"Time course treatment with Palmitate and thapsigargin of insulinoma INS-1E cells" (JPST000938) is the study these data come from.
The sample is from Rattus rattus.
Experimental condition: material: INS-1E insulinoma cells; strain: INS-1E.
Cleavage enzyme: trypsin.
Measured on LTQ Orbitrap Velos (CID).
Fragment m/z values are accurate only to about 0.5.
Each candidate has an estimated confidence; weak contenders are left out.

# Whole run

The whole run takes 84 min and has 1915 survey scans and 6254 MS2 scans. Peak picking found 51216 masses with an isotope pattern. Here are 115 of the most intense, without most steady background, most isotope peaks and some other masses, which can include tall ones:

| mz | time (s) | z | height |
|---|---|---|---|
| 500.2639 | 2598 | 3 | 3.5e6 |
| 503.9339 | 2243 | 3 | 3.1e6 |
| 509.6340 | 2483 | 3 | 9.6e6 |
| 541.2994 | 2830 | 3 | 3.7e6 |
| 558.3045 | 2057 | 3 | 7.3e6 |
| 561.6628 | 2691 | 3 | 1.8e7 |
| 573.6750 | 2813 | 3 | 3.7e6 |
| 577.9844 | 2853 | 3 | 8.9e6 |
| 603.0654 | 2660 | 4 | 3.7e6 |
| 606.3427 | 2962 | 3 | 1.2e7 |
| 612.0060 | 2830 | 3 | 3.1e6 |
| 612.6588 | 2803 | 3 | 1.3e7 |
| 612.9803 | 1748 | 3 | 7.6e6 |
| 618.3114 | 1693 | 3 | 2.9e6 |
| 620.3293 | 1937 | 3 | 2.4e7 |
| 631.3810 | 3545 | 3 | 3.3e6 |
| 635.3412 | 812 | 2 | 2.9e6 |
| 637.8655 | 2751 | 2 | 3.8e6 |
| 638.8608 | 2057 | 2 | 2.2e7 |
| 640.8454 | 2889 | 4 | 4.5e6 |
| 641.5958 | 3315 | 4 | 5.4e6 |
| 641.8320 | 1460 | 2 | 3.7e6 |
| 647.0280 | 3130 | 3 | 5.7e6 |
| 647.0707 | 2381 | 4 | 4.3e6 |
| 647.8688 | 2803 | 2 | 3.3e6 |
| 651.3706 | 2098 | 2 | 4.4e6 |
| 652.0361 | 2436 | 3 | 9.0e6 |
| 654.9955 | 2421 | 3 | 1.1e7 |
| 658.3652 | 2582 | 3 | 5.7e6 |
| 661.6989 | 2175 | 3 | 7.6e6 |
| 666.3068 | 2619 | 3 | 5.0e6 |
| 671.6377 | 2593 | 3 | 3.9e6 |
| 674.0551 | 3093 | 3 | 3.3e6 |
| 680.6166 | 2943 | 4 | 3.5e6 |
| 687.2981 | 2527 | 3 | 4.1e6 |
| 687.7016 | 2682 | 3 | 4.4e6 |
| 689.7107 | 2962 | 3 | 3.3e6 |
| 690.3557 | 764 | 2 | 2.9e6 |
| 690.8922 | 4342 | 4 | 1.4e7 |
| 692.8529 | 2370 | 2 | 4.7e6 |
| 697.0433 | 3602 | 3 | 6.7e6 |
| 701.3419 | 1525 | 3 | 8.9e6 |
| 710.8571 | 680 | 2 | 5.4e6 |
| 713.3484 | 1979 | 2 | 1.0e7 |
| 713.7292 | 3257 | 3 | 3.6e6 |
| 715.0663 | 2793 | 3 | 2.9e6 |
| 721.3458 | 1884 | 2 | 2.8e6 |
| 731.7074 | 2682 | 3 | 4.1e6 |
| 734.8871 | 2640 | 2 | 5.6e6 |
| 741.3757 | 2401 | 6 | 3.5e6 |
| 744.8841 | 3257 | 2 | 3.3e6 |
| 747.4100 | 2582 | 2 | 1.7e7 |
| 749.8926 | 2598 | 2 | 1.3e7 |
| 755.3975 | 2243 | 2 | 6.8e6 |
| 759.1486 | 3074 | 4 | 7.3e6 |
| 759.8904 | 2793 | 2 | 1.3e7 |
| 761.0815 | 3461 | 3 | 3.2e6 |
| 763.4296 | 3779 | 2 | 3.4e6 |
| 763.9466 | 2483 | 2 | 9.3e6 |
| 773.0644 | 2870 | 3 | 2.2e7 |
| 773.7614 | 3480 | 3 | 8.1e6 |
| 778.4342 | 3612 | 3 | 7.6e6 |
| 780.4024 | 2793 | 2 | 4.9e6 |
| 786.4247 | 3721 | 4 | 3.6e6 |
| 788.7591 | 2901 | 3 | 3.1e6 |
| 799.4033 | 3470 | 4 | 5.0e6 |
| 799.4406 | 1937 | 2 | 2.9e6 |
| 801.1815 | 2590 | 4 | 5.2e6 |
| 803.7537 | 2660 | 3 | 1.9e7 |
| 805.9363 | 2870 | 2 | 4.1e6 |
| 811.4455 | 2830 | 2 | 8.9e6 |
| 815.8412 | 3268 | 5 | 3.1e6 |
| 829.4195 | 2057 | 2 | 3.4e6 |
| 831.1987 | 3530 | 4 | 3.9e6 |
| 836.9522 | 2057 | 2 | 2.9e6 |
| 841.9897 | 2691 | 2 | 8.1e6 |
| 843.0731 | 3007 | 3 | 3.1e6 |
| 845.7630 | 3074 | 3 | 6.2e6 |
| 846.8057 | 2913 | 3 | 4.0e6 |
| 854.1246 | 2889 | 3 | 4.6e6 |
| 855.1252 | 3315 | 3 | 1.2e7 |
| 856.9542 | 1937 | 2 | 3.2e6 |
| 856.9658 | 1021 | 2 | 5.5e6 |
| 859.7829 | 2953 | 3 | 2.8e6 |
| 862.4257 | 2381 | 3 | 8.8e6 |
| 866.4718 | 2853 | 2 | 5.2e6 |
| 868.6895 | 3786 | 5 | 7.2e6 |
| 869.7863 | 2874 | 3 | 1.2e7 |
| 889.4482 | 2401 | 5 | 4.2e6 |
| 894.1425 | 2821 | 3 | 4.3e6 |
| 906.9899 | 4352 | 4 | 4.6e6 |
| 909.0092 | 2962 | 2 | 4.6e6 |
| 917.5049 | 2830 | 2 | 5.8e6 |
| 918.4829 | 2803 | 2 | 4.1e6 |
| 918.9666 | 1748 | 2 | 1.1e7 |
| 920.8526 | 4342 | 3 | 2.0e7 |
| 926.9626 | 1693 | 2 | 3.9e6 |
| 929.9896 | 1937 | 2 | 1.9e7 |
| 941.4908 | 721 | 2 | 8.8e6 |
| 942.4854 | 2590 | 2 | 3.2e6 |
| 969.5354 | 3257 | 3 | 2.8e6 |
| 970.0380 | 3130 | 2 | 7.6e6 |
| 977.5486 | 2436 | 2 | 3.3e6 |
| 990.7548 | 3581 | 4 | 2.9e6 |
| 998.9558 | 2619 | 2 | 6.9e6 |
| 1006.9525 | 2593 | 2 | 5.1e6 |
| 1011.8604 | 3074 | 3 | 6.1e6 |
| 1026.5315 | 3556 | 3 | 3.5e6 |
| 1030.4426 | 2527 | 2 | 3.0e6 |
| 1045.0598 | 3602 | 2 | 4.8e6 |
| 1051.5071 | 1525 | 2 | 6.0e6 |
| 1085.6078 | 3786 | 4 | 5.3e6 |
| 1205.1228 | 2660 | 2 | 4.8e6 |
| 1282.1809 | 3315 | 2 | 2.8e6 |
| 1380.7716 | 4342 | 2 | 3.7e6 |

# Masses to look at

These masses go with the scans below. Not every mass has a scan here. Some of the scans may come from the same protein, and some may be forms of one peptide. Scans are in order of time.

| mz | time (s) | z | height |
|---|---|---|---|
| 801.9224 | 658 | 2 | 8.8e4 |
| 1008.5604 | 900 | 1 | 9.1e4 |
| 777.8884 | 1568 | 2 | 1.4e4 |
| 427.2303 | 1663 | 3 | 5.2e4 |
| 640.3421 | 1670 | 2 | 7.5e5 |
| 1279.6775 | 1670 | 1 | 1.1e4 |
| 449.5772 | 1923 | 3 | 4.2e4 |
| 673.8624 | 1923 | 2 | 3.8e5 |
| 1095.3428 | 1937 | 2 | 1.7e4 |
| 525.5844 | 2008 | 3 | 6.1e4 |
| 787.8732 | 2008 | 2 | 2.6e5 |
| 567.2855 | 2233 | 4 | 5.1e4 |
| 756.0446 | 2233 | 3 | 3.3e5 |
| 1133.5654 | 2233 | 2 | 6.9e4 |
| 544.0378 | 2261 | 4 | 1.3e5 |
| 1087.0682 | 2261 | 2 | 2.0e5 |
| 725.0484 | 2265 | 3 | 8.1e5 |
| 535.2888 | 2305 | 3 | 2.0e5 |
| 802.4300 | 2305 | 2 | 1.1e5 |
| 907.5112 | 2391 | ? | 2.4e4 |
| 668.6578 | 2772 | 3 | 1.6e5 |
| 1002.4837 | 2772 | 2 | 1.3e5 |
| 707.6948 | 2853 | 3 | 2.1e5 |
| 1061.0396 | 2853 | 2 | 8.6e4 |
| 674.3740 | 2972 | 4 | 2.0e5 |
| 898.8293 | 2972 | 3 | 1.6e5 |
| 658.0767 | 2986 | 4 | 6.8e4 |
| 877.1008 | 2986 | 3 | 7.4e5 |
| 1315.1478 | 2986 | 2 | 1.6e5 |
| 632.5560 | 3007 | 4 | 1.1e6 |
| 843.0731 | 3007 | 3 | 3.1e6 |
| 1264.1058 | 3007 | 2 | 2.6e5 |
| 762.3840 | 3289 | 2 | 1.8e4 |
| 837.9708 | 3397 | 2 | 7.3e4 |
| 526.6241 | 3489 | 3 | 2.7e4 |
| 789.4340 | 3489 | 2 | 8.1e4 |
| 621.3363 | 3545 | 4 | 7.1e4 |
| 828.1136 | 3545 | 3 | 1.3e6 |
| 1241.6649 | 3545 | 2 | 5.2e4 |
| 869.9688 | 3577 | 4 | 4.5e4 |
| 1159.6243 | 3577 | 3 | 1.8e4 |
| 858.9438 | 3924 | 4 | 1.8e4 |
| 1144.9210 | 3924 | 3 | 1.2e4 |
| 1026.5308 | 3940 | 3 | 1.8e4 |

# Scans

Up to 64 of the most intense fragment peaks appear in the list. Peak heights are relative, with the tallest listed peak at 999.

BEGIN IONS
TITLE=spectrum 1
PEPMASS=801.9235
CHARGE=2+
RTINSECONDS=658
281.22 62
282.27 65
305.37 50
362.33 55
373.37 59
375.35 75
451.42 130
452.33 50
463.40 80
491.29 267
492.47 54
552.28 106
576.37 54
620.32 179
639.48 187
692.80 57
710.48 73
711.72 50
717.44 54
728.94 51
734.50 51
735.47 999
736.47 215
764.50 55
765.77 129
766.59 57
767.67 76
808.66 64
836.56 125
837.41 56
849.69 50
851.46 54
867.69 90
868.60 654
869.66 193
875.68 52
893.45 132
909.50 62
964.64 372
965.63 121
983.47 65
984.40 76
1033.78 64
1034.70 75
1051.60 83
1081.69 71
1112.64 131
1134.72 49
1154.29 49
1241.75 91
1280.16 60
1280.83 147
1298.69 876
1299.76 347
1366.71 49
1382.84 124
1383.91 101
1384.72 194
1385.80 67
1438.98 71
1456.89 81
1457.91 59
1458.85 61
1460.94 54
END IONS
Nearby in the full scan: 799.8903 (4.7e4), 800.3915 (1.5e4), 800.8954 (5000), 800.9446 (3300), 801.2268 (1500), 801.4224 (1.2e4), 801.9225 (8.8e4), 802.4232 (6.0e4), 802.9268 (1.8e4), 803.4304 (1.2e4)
Assignments: b1 362.33; y5-H2O^2 375.35; y1 451.42; y1+i 452.33; a2 463.40; b2 491.29; y2 552.28; b3 620.32; y3 639.48; y4 710.48; b4-H2O 717.44; b4 735.47; b4+i 736.47; y5 767.67; b5 836.56; b5+i 837.41; y6 868.60; y6+i 869.66; b6 893.45; b7 964.64; b8 1051.60; y8 1112.64; b9-H2O 1134.72; y9 1241.75
Sequence: (+304.21)-GEEDTGASTK(+304.21)
Match probability: 99%

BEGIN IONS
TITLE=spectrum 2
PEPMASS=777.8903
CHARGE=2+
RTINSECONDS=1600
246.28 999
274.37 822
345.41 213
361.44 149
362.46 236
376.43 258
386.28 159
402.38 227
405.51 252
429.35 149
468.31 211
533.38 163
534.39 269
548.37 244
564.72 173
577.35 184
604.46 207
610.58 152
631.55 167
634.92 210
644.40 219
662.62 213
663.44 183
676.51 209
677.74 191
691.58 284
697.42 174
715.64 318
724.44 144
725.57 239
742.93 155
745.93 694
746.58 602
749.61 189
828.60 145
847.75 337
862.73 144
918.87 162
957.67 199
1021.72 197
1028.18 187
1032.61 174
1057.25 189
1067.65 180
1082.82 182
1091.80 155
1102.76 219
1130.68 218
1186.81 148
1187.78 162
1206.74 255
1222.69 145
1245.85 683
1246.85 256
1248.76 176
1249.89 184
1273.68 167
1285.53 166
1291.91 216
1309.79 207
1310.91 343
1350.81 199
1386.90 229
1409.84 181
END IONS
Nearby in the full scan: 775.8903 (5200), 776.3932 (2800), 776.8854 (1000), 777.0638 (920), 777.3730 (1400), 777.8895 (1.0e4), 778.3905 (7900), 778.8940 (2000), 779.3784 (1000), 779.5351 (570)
Assignments: y2 246.28; y3 361.44; b2 534.39; b5 847.75; y9 1021.72; b9 1309.79
Sequence: (+304.21)-TQELAAM(+15.99)EDAR
Match probability: 95%

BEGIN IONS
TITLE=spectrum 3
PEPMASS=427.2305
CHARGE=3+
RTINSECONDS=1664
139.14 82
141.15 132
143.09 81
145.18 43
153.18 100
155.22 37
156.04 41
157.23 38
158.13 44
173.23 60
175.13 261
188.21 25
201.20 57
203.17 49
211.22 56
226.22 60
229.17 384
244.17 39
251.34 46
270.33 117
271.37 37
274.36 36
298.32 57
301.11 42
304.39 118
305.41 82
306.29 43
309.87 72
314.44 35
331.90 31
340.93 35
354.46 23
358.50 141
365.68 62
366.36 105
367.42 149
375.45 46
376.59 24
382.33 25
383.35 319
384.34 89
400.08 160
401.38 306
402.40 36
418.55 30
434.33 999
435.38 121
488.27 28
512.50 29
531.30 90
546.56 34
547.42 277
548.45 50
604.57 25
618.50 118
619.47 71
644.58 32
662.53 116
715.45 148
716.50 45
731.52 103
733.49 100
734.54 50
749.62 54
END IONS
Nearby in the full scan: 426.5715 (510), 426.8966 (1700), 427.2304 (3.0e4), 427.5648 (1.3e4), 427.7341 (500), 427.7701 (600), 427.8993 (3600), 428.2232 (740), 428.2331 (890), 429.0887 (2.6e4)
Assignments: y1 175.13; y2 304.39; y5^2 309.87; y6-H2O^2 358.50; b4-H2O^2 366.36; y6^2 367.42; b1 434.33; b1+i 435.38; y4 531.30; b2 547.42; b2+i 548.45; y5 618.50; b3 662.53; b4-H2O 731.52; y6 733.49; y6+i 734.54; b4 749.62
Sequence: (+304.21)-EIDSLNER
Match probability: 99%

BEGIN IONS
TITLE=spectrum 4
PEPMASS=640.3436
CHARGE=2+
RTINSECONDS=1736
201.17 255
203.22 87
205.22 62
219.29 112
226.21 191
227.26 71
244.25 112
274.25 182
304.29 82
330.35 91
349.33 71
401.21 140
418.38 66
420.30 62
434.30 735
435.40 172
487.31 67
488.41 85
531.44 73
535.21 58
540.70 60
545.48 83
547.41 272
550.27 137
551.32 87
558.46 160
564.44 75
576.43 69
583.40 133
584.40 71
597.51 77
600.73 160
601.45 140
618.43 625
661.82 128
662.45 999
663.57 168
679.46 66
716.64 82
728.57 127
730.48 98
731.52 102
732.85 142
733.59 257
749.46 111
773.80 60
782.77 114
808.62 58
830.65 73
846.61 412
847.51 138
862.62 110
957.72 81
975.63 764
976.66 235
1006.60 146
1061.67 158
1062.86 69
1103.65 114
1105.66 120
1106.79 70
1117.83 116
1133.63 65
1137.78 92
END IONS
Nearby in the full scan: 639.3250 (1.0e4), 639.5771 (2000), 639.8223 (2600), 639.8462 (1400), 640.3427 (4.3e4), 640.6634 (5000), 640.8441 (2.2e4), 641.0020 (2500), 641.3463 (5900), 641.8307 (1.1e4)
The same neutral mass as scan 3, at another charge. Shared peaks include scan 3's b1, b2, b3, b4, y2, y4 and y5.
Assignments: y2 304.29; y3 418.38; b1 434.30; b1+i 435.40; y4 531.44; b2 547.41; y5 618.43; b3 662.45; b3+i 663.57; b4-H2O 731.52; b4 749.46; y7 846.61; y7+i 847.51; b5 862.62; b7 1105.66; b7+i 1106.79
Sequence: (+304.21)-EIDSLNER
Match probability: 99%

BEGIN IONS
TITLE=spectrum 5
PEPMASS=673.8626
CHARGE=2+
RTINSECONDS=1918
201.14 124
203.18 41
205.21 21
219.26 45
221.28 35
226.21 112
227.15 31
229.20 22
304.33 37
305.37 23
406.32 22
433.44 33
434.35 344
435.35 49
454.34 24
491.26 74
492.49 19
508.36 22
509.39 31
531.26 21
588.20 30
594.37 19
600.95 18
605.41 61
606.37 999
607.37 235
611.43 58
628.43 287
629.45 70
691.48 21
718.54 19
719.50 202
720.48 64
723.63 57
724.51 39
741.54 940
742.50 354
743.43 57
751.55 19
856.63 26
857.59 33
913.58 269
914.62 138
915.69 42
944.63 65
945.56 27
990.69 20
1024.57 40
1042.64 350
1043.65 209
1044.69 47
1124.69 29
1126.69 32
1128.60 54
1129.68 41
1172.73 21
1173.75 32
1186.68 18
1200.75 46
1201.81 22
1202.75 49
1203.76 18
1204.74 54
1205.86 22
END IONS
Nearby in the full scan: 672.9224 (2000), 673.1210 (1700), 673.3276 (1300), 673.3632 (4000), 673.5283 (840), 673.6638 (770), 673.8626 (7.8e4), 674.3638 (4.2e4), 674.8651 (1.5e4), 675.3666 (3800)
Assignments: y2 304.33; a1 406.32; b1 434.35; b1+i 435.35; b2 491.26; b3 606.37; b3+i 607.37; y5-NH3 611.43; y5 628.43; y5+i 629.45; a4 691.48; b4 719.50; b4+i 720.48; y6 741.54; y6+i 742.50; y7 856.63; y8 913.58; y8+i 914.62; b6 944.63; b6+i 945.56; b8 1172.73
Sequence: (+304.21)-EGDLPQVER
Match probability: 99%

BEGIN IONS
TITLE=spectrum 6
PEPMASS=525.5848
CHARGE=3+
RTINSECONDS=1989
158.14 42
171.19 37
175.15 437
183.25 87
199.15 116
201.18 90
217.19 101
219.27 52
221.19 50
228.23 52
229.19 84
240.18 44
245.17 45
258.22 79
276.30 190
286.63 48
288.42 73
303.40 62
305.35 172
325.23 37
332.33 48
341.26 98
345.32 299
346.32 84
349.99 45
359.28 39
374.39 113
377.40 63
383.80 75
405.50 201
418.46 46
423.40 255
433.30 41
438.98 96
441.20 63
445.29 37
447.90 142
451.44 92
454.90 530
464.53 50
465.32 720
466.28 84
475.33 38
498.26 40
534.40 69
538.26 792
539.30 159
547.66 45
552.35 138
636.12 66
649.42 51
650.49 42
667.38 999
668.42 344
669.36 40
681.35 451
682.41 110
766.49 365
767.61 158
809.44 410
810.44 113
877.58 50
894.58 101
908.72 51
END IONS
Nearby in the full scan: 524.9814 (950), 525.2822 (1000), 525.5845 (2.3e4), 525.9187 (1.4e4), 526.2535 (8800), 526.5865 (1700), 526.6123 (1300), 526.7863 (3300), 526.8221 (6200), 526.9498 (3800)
Assignments: y1-NH3 158.14; y1 175.15; y2-H2O 258.22; y2 276.30; b3^2 341.26; y6^2 383.80; b4^2 405.50; y3 423.40; y7-H2O^2 438.98; y7^2 447.90; b5^2 454.90; b1 465.32; b1+i 466.28; b2-H2O 534.40; y4 538.26; y4+i 539.30; b2 552.35; y5 667.38; y5+i 668.42; b3 681.35; b3+i 682.41; y6 766.49; y6+i 767.61; b4 809.44; b4+i 810.44; y7 894.58
Sequence: (+304.21)-C(+57.02)SEQVEDFTR
Match probability: 99%

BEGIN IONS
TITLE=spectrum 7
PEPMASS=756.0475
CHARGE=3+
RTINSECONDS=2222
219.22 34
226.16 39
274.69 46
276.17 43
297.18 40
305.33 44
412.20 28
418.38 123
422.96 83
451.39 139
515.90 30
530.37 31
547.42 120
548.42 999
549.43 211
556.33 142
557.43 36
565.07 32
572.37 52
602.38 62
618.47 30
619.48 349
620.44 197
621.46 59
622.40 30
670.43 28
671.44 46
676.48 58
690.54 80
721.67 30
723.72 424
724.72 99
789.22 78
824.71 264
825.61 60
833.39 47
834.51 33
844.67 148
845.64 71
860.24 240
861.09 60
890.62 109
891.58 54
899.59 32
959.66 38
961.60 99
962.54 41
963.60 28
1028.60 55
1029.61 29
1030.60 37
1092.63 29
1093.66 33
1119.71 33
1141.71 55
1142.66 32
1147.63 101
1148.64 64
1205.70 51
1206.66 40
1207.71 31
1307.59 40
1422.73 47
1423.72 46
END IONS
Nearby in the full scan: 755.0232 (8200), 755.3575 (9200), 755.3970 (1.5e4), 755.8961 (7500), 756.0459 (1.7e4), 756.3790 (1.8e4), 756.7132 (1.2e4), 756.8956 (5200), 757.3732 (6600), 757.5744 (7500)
Assignments: y6^2 422.96; y1 451.39; y2 548.42; y2+i 549.43; y3 619.48; b3 670.43; y4 690.54; b12^2 824.71; b4 833.39; b4+i 834.51; y6 844.67; y6+i 845.64; b13^2 860.24; b14-H2O^2 899.59; y7 959.66; b5 961.60; b5+i 962.54; b6-H2O 1030.60; y8 1119.71; b7 1147.63; b7+i 1148.64; b8 1307.59; b9 1422.73; b9+i 1423.72
Sequence: (+304.21)-SYDYQSVC(+57.02)DPGAAPK(+304.21)
Match probability: 99%

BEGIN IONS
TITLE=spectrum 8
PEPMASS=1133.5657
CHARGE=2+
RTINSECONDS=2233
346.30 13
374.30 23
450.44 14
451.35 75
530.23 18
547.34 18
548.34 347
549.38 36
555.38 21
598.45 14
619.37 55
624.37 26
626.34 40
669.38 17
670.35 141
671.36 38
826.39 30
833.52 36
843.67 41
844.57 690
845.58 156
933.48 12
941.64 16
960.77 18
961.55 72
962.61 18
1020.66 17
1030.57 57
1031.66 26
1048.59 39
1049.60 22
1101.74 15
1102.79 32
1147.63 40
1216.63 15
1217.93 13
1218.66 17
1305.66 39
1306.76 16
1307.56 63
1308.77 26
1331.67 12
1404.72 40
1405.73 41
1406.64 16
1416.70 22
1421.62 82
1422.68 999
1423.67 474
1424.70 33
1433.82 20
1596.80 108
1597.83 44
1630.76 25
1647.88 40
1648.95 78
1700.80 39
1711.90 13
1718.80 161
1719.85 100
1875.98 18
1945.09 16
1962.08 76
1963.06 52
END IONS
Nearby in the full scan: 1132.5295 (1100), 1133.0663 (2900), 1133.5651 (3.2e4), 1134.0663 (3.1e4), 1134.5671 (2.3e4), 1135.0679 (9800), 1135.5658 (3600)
The same neutral mass as scan 7, at another charge and at about the same time. Recurring here: that scan's b5, b7, b8, b9, y1, y2, y3 and y6.
Assignments: y1 451.35; y2 548.34; y2+i 549.38; b2 555.38; y3 619.37; b3 670.35; b3+i 671.36; b4 833.52; y6 844.57; y6+i 845.58; b5 961.55; b5+i 962.61; b6-H2O 1030.57; b6-H2O+i 1031.66; b6 1048.59; b6+i 1049.60; b7 1147.63; y10 1305.66; y10+i 1306.76; b8 1307.56; b9-H2O 1404.72; b9-NH3 1405.73; b9-NH3+i 1406.64; y11-NH3 1416.70; b9 1422.68; b9+i 1423.67; y11 1433.82; y12 1596.80; y12+i 1597.83; b12-NH3 1630.76; b12 1647.88; b13-H2O 1700.80; b13 1718.80; b13+i 1719.85
Sequence: (+304.21)-SYDYQSVC(+57.02)DPGAAPK(+304.21)
Match probability: 99%

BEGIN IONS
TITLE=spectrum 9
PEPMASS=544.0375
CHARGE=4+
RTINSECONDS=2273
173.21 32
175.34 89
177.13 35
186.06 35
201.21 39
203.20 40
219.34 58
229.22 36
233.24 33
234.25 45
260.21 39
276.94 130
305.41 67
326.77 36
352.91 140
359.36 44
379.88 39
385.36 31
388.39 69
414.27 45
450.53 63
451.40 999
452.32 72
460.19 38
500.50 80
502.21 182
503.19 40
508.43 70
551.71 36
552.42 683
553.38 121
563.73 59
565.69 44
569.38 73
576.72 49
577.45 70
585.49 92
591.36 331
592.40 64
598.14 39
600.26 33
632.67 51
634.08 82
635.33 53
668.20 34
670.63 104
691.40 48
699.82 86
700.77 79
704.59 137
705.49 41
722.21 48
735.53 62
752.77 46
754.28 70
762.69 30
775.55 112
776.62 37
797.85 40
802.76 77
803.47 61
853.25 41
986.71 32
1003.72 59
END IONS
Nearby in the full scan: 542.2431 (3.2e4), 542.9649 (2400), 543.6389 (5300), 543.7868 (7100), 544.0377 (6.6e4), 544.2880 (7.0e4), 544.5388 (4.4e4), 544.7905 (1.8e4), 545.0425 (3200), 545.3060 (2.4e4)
Assignments: y2^2 276.94; b4^2 352.91; y1 451.40; y1+i 452.32; b7^2 502.21; y2 552.42; y2+i 553.38; b3 591.36; b3+i 592.40; y9-H2O^2 634.08; y10^2 699.82; b11^2 or b4 704.59; y11^2 735.53; b5 775.55; b5+i 776.62; b7 1003.72
Sequence: (+304.21)-DGNLANNPYSGDVTK(+304.21)
Match probability: 90%

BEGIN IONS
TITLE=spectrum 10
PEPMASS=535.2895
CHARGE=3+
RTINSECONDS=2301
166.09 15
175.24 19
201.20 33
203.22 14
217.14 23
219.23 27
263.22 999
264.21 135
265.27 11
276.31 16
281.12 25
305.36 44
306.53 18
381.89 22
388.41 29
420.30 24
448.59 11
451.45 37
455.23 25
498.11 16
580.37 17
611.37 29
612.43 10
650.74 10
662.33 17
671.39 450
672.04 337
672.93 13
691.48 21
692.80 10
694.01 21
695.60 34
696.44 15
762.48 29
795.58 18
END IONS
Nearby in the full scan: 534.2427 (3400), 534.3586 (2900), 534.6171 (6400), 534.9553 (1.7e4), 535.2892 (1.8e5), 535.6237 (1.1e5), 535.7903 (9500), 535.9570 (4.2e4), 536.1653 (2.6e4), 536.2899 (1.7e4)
Assignments: y2 263.22; b5^2 381.89; b1 420.30; b6^2 455.23; b7^2 671.39; b4 691.48; y3 695.60; y3+i 696.44; b5 762.48
Sequence: (+304.21)-DVGDAM(+15.99)K(+304.21)PF
Match probability: 98%

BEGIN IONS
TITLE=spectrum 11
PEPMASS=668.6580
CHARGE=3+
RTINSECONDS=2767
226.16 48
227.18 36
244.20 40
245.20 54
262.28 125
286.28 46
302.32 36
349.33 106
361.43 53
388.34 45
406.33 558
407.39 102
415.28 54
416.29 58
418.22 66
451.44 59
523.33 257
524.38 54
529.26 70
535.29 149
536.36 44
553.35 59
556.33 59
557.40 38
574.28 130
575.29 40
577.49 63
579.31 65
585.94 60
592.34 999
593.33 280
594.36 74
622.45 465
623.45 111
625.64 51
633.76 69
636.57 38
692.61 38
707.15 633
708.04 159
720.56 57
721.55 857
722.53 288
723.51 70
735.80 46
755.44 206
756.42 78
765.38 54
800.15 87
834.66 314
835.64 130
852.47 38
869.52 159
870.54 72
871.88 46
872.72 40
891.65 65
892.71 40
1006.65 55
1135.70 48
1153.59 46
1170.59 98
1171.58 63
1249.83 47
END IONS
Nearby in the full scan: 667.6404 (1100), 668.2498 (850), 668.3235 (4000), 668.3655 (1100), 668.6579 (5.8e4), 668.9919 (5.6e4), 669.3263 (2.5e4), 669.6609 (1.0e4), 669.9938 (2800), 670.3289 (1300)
Assignments: y2-H2O 244.20; y2-NH3 245.20; y2 262.28; y3 349.33; y4-H2O 388.34; y4 406.33; y4+i 407.39; b1 523.33; b1+i 524.38; y5 535.29; y5+i 536.36; y6-H2O 574.28; y6-H2O+i 575.29; y11^2 585.94; y6 592.34; y6+i 593.33; b2 622.45; b2+i 623.45; b9^2 707.15; b3 721.55; b3+i 722.53; y7 755.44; y7+i 756.42; b11^2 800.15; b4 834.66; b4+i 835.64; y8-NH3 852.47; y8 869.52; y8+i 870.54; b5 891.65; b5+i 892.71; b6 1006.65; b7 1135.70; y11-NH3 1153.59; y11 1170.59; y11+i 1171.58; b8 1249.83
Sequence: (+304.21)-W(+31.99)VVIGDENYGEGSSR
Match probability: 90%

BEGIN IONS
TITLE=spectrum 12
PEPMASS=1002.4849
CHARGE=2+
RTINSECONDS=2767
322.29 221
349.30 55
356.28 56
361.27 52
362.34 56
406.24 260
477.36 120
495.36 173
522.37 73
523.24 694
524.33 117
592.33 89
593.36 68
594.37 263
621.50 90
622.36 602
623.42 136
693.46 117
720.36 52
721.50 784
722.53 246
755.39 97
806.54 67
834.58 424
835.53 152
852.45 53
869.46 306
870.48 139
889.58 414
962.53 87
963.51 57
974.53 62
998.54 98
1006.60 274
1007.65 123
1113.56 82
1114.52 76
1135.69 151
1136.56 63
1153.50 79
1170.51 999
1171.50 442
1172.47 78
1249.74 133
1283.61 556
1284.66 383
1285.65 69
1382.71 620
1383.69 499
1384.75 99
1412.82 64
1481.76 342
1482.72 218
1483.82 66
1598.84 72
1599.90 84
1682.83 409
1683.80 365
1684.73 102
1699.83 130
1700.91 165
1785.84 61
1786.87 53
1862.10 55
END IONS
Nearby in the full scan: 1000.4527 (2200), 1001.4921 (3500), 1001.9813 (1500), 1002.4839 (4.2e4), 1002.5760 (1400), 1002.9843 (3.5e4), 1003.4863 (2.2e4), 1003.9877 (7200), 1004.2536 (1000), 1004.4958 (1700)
Same neutral mass as scan 11, at another charge and at about the same time. The peaks in common include scan 11's b7, b8, y3, y4, y6, y7, y8 and y11.
Assignments: y3 349.30; y4 406.24; a1 495.36; b1 523.24; b1+i 524.33; y6 592.33; a2 594.37; b2 622.36; b2+i 623.42; a3 693.46; b3 721.50; b3+i 722.53; y7 755.39; a4 806.54; b4 834.58; b4+i 835.53; y8-NH3 852.45; y8 869.46; y8+i 870.48; y9 998.54; b6 1006.60; b6+i 1007.65; y10 1113.56; b7 1135.69; b7+i 1136.56; y11-NH3 1153.50; y11 1170.51; y11+i 1171.50; b8 1249.74; y12 1283.61; y12+i 1284.66; y13 1382.71; y13+i 1383.69; b9 1412.82; y14 1481.76; y14+i 1482.72; b11 1598.84; b11+i 1599.90
Sequence: (+304.21)-W(+31.99)VVIGDENYGEGSSR
Match probability: 90%

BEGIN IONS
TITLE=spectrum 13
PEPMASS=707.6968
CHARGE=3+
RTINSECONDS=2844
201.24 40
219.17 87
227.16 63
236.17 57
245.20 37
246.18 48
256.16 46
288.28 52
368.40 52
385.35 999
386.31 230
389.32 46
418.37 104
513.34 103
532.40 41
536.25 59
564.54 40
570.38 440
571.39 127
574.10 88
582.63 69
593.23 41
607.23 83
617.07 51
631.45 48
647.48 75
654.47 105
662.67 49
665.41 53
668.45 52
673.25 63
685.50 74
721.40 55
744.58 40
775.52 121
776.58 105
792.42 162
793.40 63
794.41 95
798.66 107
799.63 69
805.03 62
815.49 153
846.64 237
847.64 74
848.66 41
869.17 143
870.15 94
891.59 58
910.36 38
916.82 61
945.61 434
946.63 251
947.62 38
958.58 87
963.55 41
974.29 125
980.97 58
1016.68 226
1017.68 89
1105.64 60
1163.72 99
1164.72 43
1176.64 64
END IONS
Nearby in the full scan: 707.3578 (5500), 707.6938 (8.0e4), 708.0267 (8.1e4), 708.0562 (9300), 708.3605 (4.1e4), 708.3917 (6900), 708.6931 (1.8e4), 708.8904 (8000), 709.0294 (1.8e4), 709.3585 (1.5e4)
Assignments: y2 288.28; y3-NH3 368.40; y3 385.35; y3+i 386.31; b1 418.37; y4 513.34; b2 532.40; y5 570.38; y5+i 571.39; b8^2 582.63; b3 647.48; y6-NH3 668.45; y6 685.50; b4 775.52; y7 798.66; y7+i 799.63; b12^2 805.03; b5 846.64; b5+i 847.64; b13^2 869.17; b6 945.61; b6+i 946.63; y8 958.58; b15^2 974.29; b7 1016.68; b7+i 1017.68; y9 1105.64; b8 1163.72; b8+i 1164.72; y10 1176.64
Sequence: (+304.21)-LNDQAVAM(+15.99)C(+57.02)LDGQPLR
Match probability: 99%

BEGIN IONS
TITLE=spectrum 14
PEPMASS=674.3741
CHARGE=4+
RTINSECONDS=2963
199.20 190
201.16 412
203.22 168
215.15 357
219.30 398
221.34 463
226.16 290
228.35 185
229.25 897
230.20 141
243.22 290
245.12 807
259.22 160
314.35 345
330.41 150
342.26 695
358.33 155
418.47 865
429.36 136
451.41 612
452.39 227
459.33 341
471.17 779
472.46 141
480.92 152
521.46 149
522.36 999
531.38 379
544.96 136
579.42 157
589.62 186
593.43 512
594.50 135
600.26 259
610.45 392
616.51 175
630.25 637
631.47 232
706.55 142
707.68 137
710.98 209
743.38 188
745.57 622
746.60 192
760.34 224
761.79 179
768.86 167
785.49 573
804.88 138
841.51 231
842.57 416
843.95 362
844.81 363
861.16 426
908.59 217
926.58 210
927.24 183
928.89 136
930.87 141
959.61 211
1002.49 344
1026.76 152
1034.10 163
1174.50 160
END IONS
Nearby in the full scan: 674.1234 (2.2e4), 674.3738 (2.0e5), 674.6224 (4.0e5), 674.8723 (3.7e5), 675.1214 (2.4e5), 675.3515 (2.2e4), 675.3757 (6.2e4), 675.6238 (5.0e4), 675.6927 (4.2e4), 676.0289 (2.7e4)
Assignments: a2 201.16; b2 229.25; a3 314.35; b3 342.26; y1 451.41; y1+i 452.39; b4 471.17; y2 or b9^2 522.36; y3 593.43; y3+i 594.50; b5 600.26; y4 706.55; y15^3 785.49; b7 841.51; y17^3 861.16
Sequence: (+42.01)-ADLEEQLSDEEK(+304.21)VRIAAK(+304.21)
Match probability: 99%

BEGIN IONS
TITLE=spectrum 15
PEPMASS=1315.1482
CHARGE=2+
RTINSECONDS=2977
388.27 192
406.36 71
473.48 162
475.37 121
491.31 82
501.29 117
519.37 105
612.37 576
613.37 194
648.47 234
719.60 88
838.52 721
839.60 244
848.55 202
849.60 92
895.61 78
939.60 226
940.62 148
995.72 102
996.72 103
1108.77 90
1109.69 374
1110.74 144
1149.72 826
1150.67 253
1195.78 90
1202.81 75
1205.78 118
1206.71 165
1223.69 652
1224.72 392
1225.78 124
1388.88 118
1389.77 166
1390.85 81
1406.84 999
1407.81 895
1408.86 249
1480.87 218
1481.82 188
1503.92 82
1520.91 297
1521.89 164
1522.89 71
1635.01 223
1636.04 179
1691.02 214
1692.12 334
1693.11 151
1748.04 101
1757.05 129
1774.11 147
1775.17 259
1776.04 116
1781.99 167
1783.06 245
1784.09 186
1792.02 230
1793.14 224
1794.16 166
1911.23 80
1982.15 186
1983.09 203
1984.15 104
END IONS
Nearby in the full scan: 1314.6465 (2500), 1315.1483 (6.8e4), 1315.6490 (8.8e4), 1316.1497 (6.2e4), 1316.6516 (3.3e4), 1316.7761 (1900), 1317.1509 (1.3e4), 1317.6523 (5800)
Assignments: b1 406.36; b2 519.37; y6 612.37; y6+i 613.37; b3 648.47; b4 719.60; y8 838.52; y8+i 839.60; b5 848.55; b5+i 849.60; y9 939.60; y9+i 940.62; b6 995.72; b7 1109.69; b7+i 1110.74; y11 1149.72; y11+i 1150.67; a8 1195.78; b8-H2O 1205.78; b8-NH3 1206.71; b8 1223.69; b8+i 1224.72; y13-H2O 1388.88; y13-NH3 1389.77; y13-NH3+i 1390.85; y13 1406.84; y13+i 1407.81; b10 1480.87; b10+i 1481.82; y14 1520.91; y14+i 1521.89; y15 1635.01; y15+i 1636.04; b12 1691.02; y16 1781.99; b13 1792.02; b13+i 1793.14; y17 1911.23; y18 1982.15; y18+i 1983.09
Sequence: (+304.21)-TLEAEFNNPC(+57.02)PLTPEPGEGPR
Match probability: 99%

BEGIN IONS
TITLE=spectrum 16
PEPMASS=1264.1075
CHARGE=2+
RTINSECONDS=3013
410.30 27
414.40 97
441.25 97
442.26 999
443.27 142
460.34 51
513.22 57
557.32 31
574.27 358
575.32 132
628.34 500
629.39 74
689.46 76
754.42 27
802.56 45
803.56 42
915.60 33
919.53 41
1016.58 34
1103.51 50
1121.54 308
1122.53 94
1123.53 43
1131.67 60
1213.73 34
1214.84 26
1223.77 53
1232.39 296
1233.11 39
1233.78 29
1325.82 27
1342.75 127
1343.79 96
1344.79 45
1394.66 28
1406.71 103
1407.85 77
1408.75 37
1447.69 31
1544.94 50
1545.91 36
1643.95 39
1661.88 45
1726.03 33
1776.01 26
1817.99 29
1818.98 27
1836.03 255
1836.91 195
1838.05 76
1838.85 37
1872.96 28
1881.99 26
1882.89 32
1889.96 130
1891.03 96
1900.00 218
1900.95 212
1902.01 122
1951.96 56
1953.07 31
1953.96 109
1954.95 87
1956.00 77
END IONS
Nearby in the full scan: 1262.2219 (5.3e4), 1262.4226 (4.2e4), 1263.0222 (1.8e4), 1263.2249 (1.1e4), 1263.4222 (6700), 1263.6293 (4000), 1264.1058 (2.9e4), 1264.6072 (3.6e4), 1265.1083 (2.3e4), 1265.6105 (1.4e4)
Assignments: a1 414.40; b1 442.26; y4 460.34; b2 513.22; y5-NH3 557.32; y5 574.27; y5+i 575.32; b3 628.34; b3+i 629.39; y6 689.46; b5-H2O 754.42; y7 802.56; y8 915.60; b6 919.53; y9 1016.58; b8-H2O 1103.51; b8 1121.54; b8+i 1122.53; y12 1406.71; y12+i 1407.85; b14 1838.85; y17-H2O 1881.99; y17 1900.00; y17+i 1900.95; b15 1953.96; b15+i 1954.95
Sequence: (+304.21)-HADGSFSDEM(+15.99)NTILDNLATR
Match probability: 99%

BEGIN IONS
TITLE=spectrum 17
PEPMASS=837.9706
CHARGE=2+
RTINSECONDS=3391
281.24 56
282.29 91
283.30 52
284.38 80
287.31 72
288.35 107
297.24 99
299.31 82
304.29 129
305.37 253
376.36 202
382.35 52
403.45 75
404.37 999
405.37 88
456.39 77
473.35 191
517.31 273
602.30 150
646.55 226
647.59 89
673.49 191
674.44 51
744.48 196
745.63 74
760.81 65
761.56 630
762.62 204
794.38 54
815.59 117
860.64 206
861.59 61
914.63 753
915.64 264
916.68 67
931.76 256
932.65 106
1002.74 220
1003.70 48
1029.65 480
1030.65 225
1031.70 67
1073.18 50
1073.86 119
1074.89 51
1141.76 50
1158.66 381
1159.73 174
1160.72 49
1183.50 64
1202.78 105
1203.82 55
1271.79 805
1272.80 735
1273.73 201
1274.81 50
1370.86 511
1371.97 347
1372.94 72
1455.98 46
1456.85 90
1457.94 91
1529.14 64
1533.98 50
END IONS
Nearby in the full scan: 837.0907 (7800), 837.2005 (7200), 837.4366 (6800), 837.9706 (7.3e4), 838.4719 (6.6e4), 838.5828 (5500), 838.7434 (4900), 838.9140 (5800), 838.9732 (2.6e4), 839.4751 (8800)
Assignments: y2 288.35; a1 376.36; b1 404.37; b1+i 405.37; y4-NH3 456.39; y4 473.35; y5 602.30; b3 646.55; b3+i 647.59; y6 673.49; y6+i 674.44; y7 744.48; y7+i 745.63; b4 761.56; b4+i 762.62; y8 815.59; b5 860.64; b5+i 861.59; y9 914.63; y9+i 915.64; b6 931.76; b6+i 932.65; b7 1002.74; b7+i 1003.70; y10 1029.65; y10+i 1030.65; b8 1073.86; b8+i 1074.89; y11-NH3 1141.76; y11 1158.66; y11+i 1159.73; b9 1202.78; b9+i 1203.82; y12 1271.79; y12+i 1272.80; b11-NH3 1370.86; b11-NH3+i 1371.97
Sequence: (+304.21)-VLEDVAAAEQGLR
Match probability: 99%

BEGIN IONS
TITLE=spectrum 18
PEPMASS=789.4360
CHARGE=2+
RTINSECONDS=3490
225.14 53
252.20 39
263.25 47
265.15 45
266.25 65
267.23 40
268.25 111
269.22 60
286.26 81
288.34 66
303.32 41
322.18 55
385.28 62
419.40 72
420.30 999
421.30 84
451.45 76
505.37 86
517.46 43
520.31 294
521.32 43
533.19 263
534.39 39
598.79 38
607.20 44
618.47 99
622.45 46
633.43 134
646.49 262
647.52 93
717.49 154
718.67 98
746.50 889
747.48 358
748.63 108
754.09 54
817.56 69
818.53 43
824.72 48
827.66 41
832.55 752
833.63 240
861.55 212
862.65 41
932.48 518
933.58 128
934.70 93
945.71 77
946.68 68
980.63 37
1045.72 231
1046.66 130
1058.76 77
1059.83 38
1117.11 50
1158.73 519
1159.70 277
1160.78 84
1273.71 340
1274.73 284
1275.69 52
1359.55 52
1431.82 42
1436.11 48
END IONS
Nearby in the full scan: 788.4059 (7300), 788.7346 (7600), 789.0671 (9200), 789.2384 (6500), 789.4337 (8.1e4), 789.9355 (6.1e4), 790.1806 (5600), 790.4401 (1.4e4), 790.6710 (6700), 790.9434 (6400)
Assignments: y2-NH3 286.26; y2 303.32; b1 420.30; b1+i 421.30; a2 505.37; y4 520.31; y4+i 521.32; a3 618.47; y5 633.43; b3 646.49; b3+i 647.52; b4 717.49; y6 746.50; y6+i 747.48; b5 832.55; b5+i 833.63; y7 861.55; y7+i 862.65; y8 932.48; y8+i 933.58; b6 945.71; y9 1045.72; y9+i 1046.66; b7 1058.76; b7+i 1059.83; y10 1158.73; y10+i 1159.70
Sequence: (+304.21)-DLLADLIGC(+57.02)QR
Match probability: 99%

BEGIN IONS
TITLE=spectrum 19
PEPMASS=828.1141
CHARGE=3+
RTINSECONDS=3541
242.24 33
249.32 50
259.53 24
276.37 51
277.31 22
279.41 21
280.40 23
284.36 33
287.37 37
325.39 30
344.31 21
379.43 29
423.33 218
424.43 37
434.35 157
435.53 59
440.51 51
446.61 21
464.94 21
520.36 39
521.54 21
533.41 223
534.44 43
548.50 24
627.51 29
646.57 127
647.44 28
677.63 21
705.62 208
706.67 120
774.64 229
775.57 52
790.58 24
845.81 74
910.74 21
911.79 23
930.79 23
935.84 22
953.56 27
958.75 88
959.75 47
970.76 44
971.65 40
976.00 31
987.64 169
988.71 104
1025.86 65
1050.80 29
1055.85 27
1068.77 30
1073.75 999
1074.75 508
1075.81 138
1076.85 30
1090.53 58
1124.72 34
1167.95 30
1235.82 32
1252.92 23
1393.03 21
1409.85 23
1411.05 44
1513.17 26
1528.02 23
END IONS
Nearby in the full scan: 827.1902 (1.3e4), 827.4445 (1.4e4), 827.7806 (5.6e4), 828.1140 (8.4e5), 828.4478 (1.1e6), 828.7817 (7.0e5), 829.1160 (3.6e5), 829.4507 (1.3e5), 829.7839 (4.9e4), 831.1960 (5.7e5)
Assignments: y2 276.37; y3 423.33; y3+i 424.43; b1 434.35; b1+i 435.53; y4-H2O 520.36; b2 533.41; b2+i 534.44; b3 646.57; b3+i 647.44; y11^2 705.62; b4 774.64; b4+i 775.57; y6-NH3 790.58; b5 845.81; b6 958.75; b6+i 959.75; y7 970.76; b7-H2O 1055.85; b7 1073.75; b7+i 1074.75; y11 1409.85
Sequence: (+304.21)-EVLQALDPQVDYLRDFTR
Match probability: 99%

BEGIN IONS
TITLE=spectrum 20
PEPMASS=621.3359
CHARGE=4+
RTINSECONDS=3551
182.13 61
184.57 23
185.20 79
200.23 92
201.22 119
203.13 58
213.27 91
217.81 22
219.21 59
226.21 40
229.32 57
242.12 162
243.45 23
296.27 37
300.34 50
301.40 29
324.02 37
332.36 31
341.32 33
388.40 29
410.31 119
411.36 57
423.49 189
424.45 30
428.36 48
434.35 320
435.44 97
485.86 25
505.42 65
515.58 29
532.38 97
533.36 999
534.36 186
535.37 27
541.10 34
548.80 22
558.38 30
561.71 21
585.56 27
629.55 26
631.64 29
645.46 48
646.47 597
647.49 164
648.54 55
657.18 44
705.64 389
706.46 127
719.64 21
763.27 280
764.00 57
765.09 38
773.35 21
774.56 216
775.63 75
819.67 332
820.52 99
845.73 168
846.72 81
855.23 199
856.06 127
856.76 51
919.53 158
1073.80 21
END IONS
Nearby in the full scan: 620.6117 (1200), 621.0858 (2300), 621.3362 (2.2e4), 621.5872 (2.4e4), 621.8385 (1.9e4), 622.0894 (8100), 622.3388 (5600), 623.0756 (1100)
The same neutral mass as scan 19, at another charge and at about the same time. Shared peaks include that scan's b1, b2, b3, b4, b5, b7 and y11^2.
Assignments: b5^2 or y3 423.49; b1 434.35; b1+i 435.44; y7^2 485.86; a2 505.42; b2 533.36; b2+i 534.36; b3 646.47; b3+i 647.49; y11^2 705.64; y12^2 763.27; b4 774.56; b4+i 775.63; y13^2 819.67; b5 845.73; b5+i 846.72; y14^2 855.23; b7 1073.80
Sequence: (+304.21)-EVLQALDPQVDYLRDFTR
Match probability: 99%

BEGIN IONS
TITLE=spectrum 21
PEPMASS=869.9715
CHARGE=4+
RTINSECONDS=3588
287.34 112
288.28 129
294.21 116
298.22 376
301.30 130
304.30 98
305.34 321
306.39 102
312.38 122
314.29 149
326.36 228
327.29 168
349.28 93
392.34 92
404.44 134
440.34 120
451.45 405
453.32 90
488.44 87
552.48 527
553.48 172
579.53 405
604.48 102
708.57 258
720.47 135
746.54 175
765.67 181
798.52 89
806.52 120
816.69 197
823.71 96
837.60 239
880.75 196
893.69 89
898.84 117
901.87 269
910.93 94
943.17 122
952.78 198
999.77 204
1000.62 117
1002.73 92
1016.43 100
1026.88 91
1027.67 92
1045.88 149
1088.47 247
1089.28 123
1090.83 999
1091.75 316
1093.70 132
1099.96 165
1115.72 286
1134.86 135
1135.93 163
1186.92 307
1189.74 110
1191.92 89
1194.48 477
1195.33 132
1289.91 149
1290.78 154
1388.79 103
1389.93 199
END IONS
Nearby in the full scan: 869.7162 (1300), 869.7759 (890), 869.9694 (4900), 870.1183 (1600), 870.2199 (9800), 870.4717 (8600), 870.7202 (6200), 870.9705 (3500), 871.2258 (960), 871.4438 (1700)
Assignments: y3^2 326.36; a1 440.34; y1 451.45; y2 552.48; y2+i 553.48; y4 708.57; y5 765.67; b4 798.52; y6 880.75; b17^2 1088.47; y8 1090.83; y8+i 1091.75; b18-H2O^2 1135.93; y9 1189.74; b19^2 1194.48; b10 1388.79
Sequence: (+304.21)-YNTDAM(+15.99)TTAVALNNVQFLVPIDGGVTK(+304.21)
Match probability: 99%

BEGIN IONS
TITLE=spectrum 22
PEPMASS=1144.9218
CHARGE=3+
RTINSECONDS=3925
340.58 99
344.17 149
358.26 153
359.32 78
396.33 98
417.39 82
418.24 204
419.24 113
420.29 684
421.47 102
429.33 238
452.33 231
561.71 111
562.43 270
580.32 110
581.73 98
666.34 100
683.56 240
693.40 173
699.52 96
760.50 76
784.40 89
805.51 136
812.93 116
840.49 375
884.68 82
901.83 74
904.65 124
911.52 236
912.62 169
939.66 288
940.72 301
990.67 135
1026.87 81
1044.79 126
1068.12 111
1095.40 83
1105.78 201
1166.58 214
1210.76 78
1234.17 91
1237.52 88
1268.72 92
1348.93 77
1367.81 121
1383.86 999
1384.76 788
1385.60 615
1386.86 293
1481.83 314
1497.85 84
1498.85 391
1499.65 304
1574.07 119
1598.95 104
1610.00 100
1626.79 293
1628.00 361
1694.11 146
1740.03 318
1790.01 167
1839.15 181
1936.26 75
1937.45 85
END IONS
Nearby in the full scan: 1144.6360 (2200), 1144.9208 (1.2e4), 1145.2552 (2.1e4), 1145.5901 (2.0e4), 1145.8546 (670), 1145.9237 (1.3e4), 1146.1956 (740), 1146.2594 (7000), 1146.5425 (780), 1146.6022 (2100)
Assignments: b1 420.29; b1+i 421.47; y3 452.33; b3 562.43; y4 580.32; y5 693.40; b4 699.52; y6 840.49; b6 911.52; b6+i 912.62; y7 939.66; y9 1166.58; b9 1268.72; y22^2 or y10-NH3 1367.81; b10 1383.86; y11 1497.85; y12 1626.79; b13 1694.11; y13 1740.03; y14 1839.15; b15 1936.26; b15+i 1937.45
Sequence: (+304.21)-DAAHLVNQDDPNVLEIW(+31.99)NLVFIQYNR
Match probability: 90%

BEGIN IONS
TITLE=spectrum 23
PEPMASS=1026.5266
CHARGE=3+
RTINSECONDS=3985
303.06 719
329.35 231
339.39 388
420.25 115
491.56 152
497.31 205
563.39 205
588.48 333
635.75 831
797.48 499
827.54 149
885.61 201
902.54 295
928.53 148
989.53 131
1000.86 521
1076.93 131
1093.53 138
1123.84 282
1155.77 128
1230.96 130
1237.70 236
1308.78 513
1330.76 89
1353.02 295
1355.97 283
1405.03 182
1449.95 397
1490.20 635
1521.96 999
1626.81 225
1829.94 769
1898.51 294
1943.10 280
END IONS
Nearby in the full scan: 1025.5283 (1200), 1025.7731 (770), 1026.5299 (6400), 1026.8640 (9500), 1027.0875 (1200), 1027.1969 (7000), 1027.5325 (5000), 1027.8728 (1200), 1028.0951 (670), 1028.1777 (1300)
Assignments: none
Sequence: not identified

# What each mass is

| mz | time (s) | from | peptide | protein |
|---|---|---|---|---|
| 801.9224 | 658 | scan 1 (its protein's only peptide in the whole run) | (+304.21)-GEEDTGASTK(+304.21) | Nsrp1 (rests on one peptide) |
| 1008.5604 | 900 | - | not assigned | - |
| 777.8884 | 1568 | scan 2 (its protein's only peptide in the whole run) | (+304.21)-TQELAAM(+15.99)EDAR | Phldb2 (rests on one peptide) |
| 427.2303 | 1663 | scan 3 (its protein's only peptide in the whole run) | (+304.21)-EIDSLNER | Wdr37 (rests on one peptide) |
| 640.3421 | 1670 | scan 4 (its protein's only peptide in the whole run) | (+304.21)-EIDSLNER | Wdr37 (rests on one peptide) |
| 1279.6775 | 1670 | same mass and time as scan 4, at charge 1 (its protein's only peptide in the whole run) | (+304.21)-EIDSLNER | Wdr37 (rests on one peptide) |
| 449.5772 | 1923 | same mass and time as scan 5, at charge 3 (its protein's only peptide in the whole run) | (+304.21)-EGDLPQVER | Cog4 (rests on one peptide) |
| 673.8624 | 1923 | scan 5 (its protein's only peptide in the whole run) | (+304.21)-EGDLPQVER | Cog4 (rests on one peptide) |
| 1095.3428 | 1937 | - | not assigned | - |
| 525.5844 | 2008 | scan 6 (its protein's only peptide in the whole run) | (+304.21)-C(+57.02)SEQVEDFTR | Cmc1 (rests on one peptide) |
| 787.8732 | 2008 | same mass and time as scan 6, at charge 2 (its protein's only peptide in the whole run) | (+304.21)-C(+57.02)SEQVEDFTR | Cmc1 (rests on one peptide) |
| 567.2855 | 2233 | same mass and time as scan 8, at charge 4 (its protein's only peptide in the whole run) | (+304.21)-SYDYQSVC(+57.02)DPGAAPK(+304.21) | Cacna2d1 (rests on one peptide) |
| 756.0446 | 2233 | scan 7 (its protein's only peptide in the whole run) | (+304.21)-SYDYQSVC(+57.02)DPGAAPK(+304.21) | Cacna2d1 (rests on one peptide) |
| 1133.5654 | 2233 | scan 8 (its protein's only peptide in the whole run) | (+304.21)-SYDYQSVC(+57.02)DPGAAPK(+304.21) | Cacna2d1 (rests on one peptide) |
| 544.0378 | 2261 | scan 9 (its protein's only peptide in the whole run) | (+304.21)-DGNLANNPYSGDVTK(+304.21) | Ubap2 (rests on one peptide) |
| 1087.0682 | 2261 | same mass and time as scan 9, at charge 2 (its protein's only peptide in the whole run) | (+304.21)-DGNLANNPYSGDVTK(+304.21) | Ubap2 (rests on one peptide) |
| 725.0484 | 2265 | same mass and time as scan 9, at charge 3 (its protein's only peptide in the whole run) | (+304.21)-DGNLANNPYSGDVTK(+304.21) | Ubap2 (rests on one peptide) |
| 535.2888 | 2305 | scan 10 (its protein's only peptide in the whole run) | (+304.21)-DVGDAM(+15.99)K(+304.21)PF | Cars1 (rests on one peptide) |
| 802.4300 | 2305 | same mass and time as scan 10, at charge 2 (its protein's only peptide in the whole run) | (+304.21)-DVGDAM(+15.99)K(+304.21)PF | Cars1 (rests on one peptide) |
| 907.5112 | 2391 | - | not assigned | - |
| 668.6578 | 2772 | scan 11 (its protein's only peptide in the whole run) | (+304.21)-W(+31.99)VVIGDENYGEGSSR | Aco2 (rests on one peptide) |
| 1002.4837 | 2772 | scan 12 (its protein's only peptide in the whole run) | (+304.21)-W(+31.99)VVIGDENYGEGSSR | Aco2 (rests on one peptide) |
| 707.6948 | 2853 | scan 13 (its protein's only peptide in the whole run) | (+304.21)-LNDQAVAM(+15.99)C(+57.02)LDGQPLR | Nbas (rests on one peptide) |
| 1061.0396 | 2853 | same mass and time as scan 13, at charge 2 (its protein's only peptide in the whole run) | (+304.21)-LNDQAVAM(+15.99)C(+57.02)LDGQPLR | Nbas (rests on one peptide) |
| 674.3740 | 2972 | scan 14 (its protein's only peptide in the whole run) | (+42.01)-ADLEEQLSDEEK(+304.21)VRIAAK(+304.21) | Capza2 (rests on one peptide) |
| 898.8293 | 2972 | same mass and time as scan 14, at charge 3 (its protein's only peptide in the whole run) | (+42.01)-ADLEEQLSDEEK(+304.21)VRIAAK(+304.21) | Capza2 (rests on one peptide) |
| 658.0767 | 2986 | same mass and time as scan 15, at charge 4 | (+304.21)-TLEAEFNNPC(+57.02)PLTPEPGEGPR | Shtn1 |
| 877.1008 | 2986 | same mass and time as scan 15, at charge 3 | (+304.21)-TLEAEFNNPC(+57.02)PLTPEPGEGPR | Shtn1 |
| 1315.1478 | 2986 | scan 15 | (+304.21)-TLEAEFNNPC(+57.02)PLTPEPGEGPR | Shtn1 |
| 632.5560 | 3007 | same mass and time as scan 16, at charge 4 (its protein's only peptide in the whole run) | (+304.21)-HADGSFSDEM(+15.99)NTILDNLATR | Gcg (rests on one peptide) |
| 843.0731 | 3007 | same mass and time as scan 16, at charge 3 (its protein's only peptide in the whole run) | (+304.21)-HADGSFSDEM(+15.99)NTILDNLATR | Gcg (rests on one peptide) |
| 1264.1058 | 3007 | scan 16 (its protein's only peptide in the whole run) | (+304.21)-HADGSFSDEM(+15.99)NTILDNLATR | Gcg (rests on one peptide) |
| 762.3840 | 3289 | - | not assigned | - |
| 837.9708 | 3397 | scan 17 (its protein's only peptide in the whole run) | (+304.21)-VLEDVAAAEQGLR | Dapk3 (rests on one peptide) |
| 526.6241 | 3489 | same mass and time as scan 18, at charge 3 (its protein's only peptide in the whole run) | (+304.21)-DLLADLIGC(+57.02)QR | Prp4k (rests on one peptide) |
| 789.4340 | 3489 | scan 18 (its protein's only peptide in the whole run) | (+304.21)-DLLADLIGC(+57.02)QR | Prp4k (rests on one peptide) |
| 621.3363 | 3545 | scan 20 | (+304.21)-EVLQALDPQVDYLRDFTR | Macf1 |
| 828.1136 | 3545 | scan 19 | (+304.21)-EVLQALDPQVDYLRDFTR | Macf1 |
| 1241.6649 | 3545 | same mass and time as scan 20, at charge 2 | (+304.21)-EVLQALDPQVDYLRDFTR | Macf1 |
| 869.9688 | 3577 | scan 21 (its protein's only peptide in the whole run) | (+304.21)-YNTDAM(+15.99)TTAVALNNVQFLVPIDGGVTK(+304.21) | Sgip1 (rests on one peptide) |
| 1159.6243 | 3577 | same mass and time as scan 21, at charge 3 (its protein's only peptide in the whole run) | (+304.21)-YNTDAM(+15.99)TTAVALNNVQFLVPIDGGVTK(+304.21) | Sgip1 (rests on one peptide) |
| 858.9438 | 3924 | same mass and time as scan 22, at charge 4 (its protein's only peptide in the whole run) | (+304.21)-DAAHLVNQDDPNVLEIW(+31.99)NLVFIQYNR | Aars1 (rests on one peptide) |
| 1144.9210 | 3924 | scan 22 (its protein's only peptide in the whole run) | (+304.21)-DAAHLVNQDDPNVLEIW(+31.99)NLVFIQYNR | Aars1 (rests on one peptide) |
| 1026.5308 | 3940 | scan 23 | not assigned | - |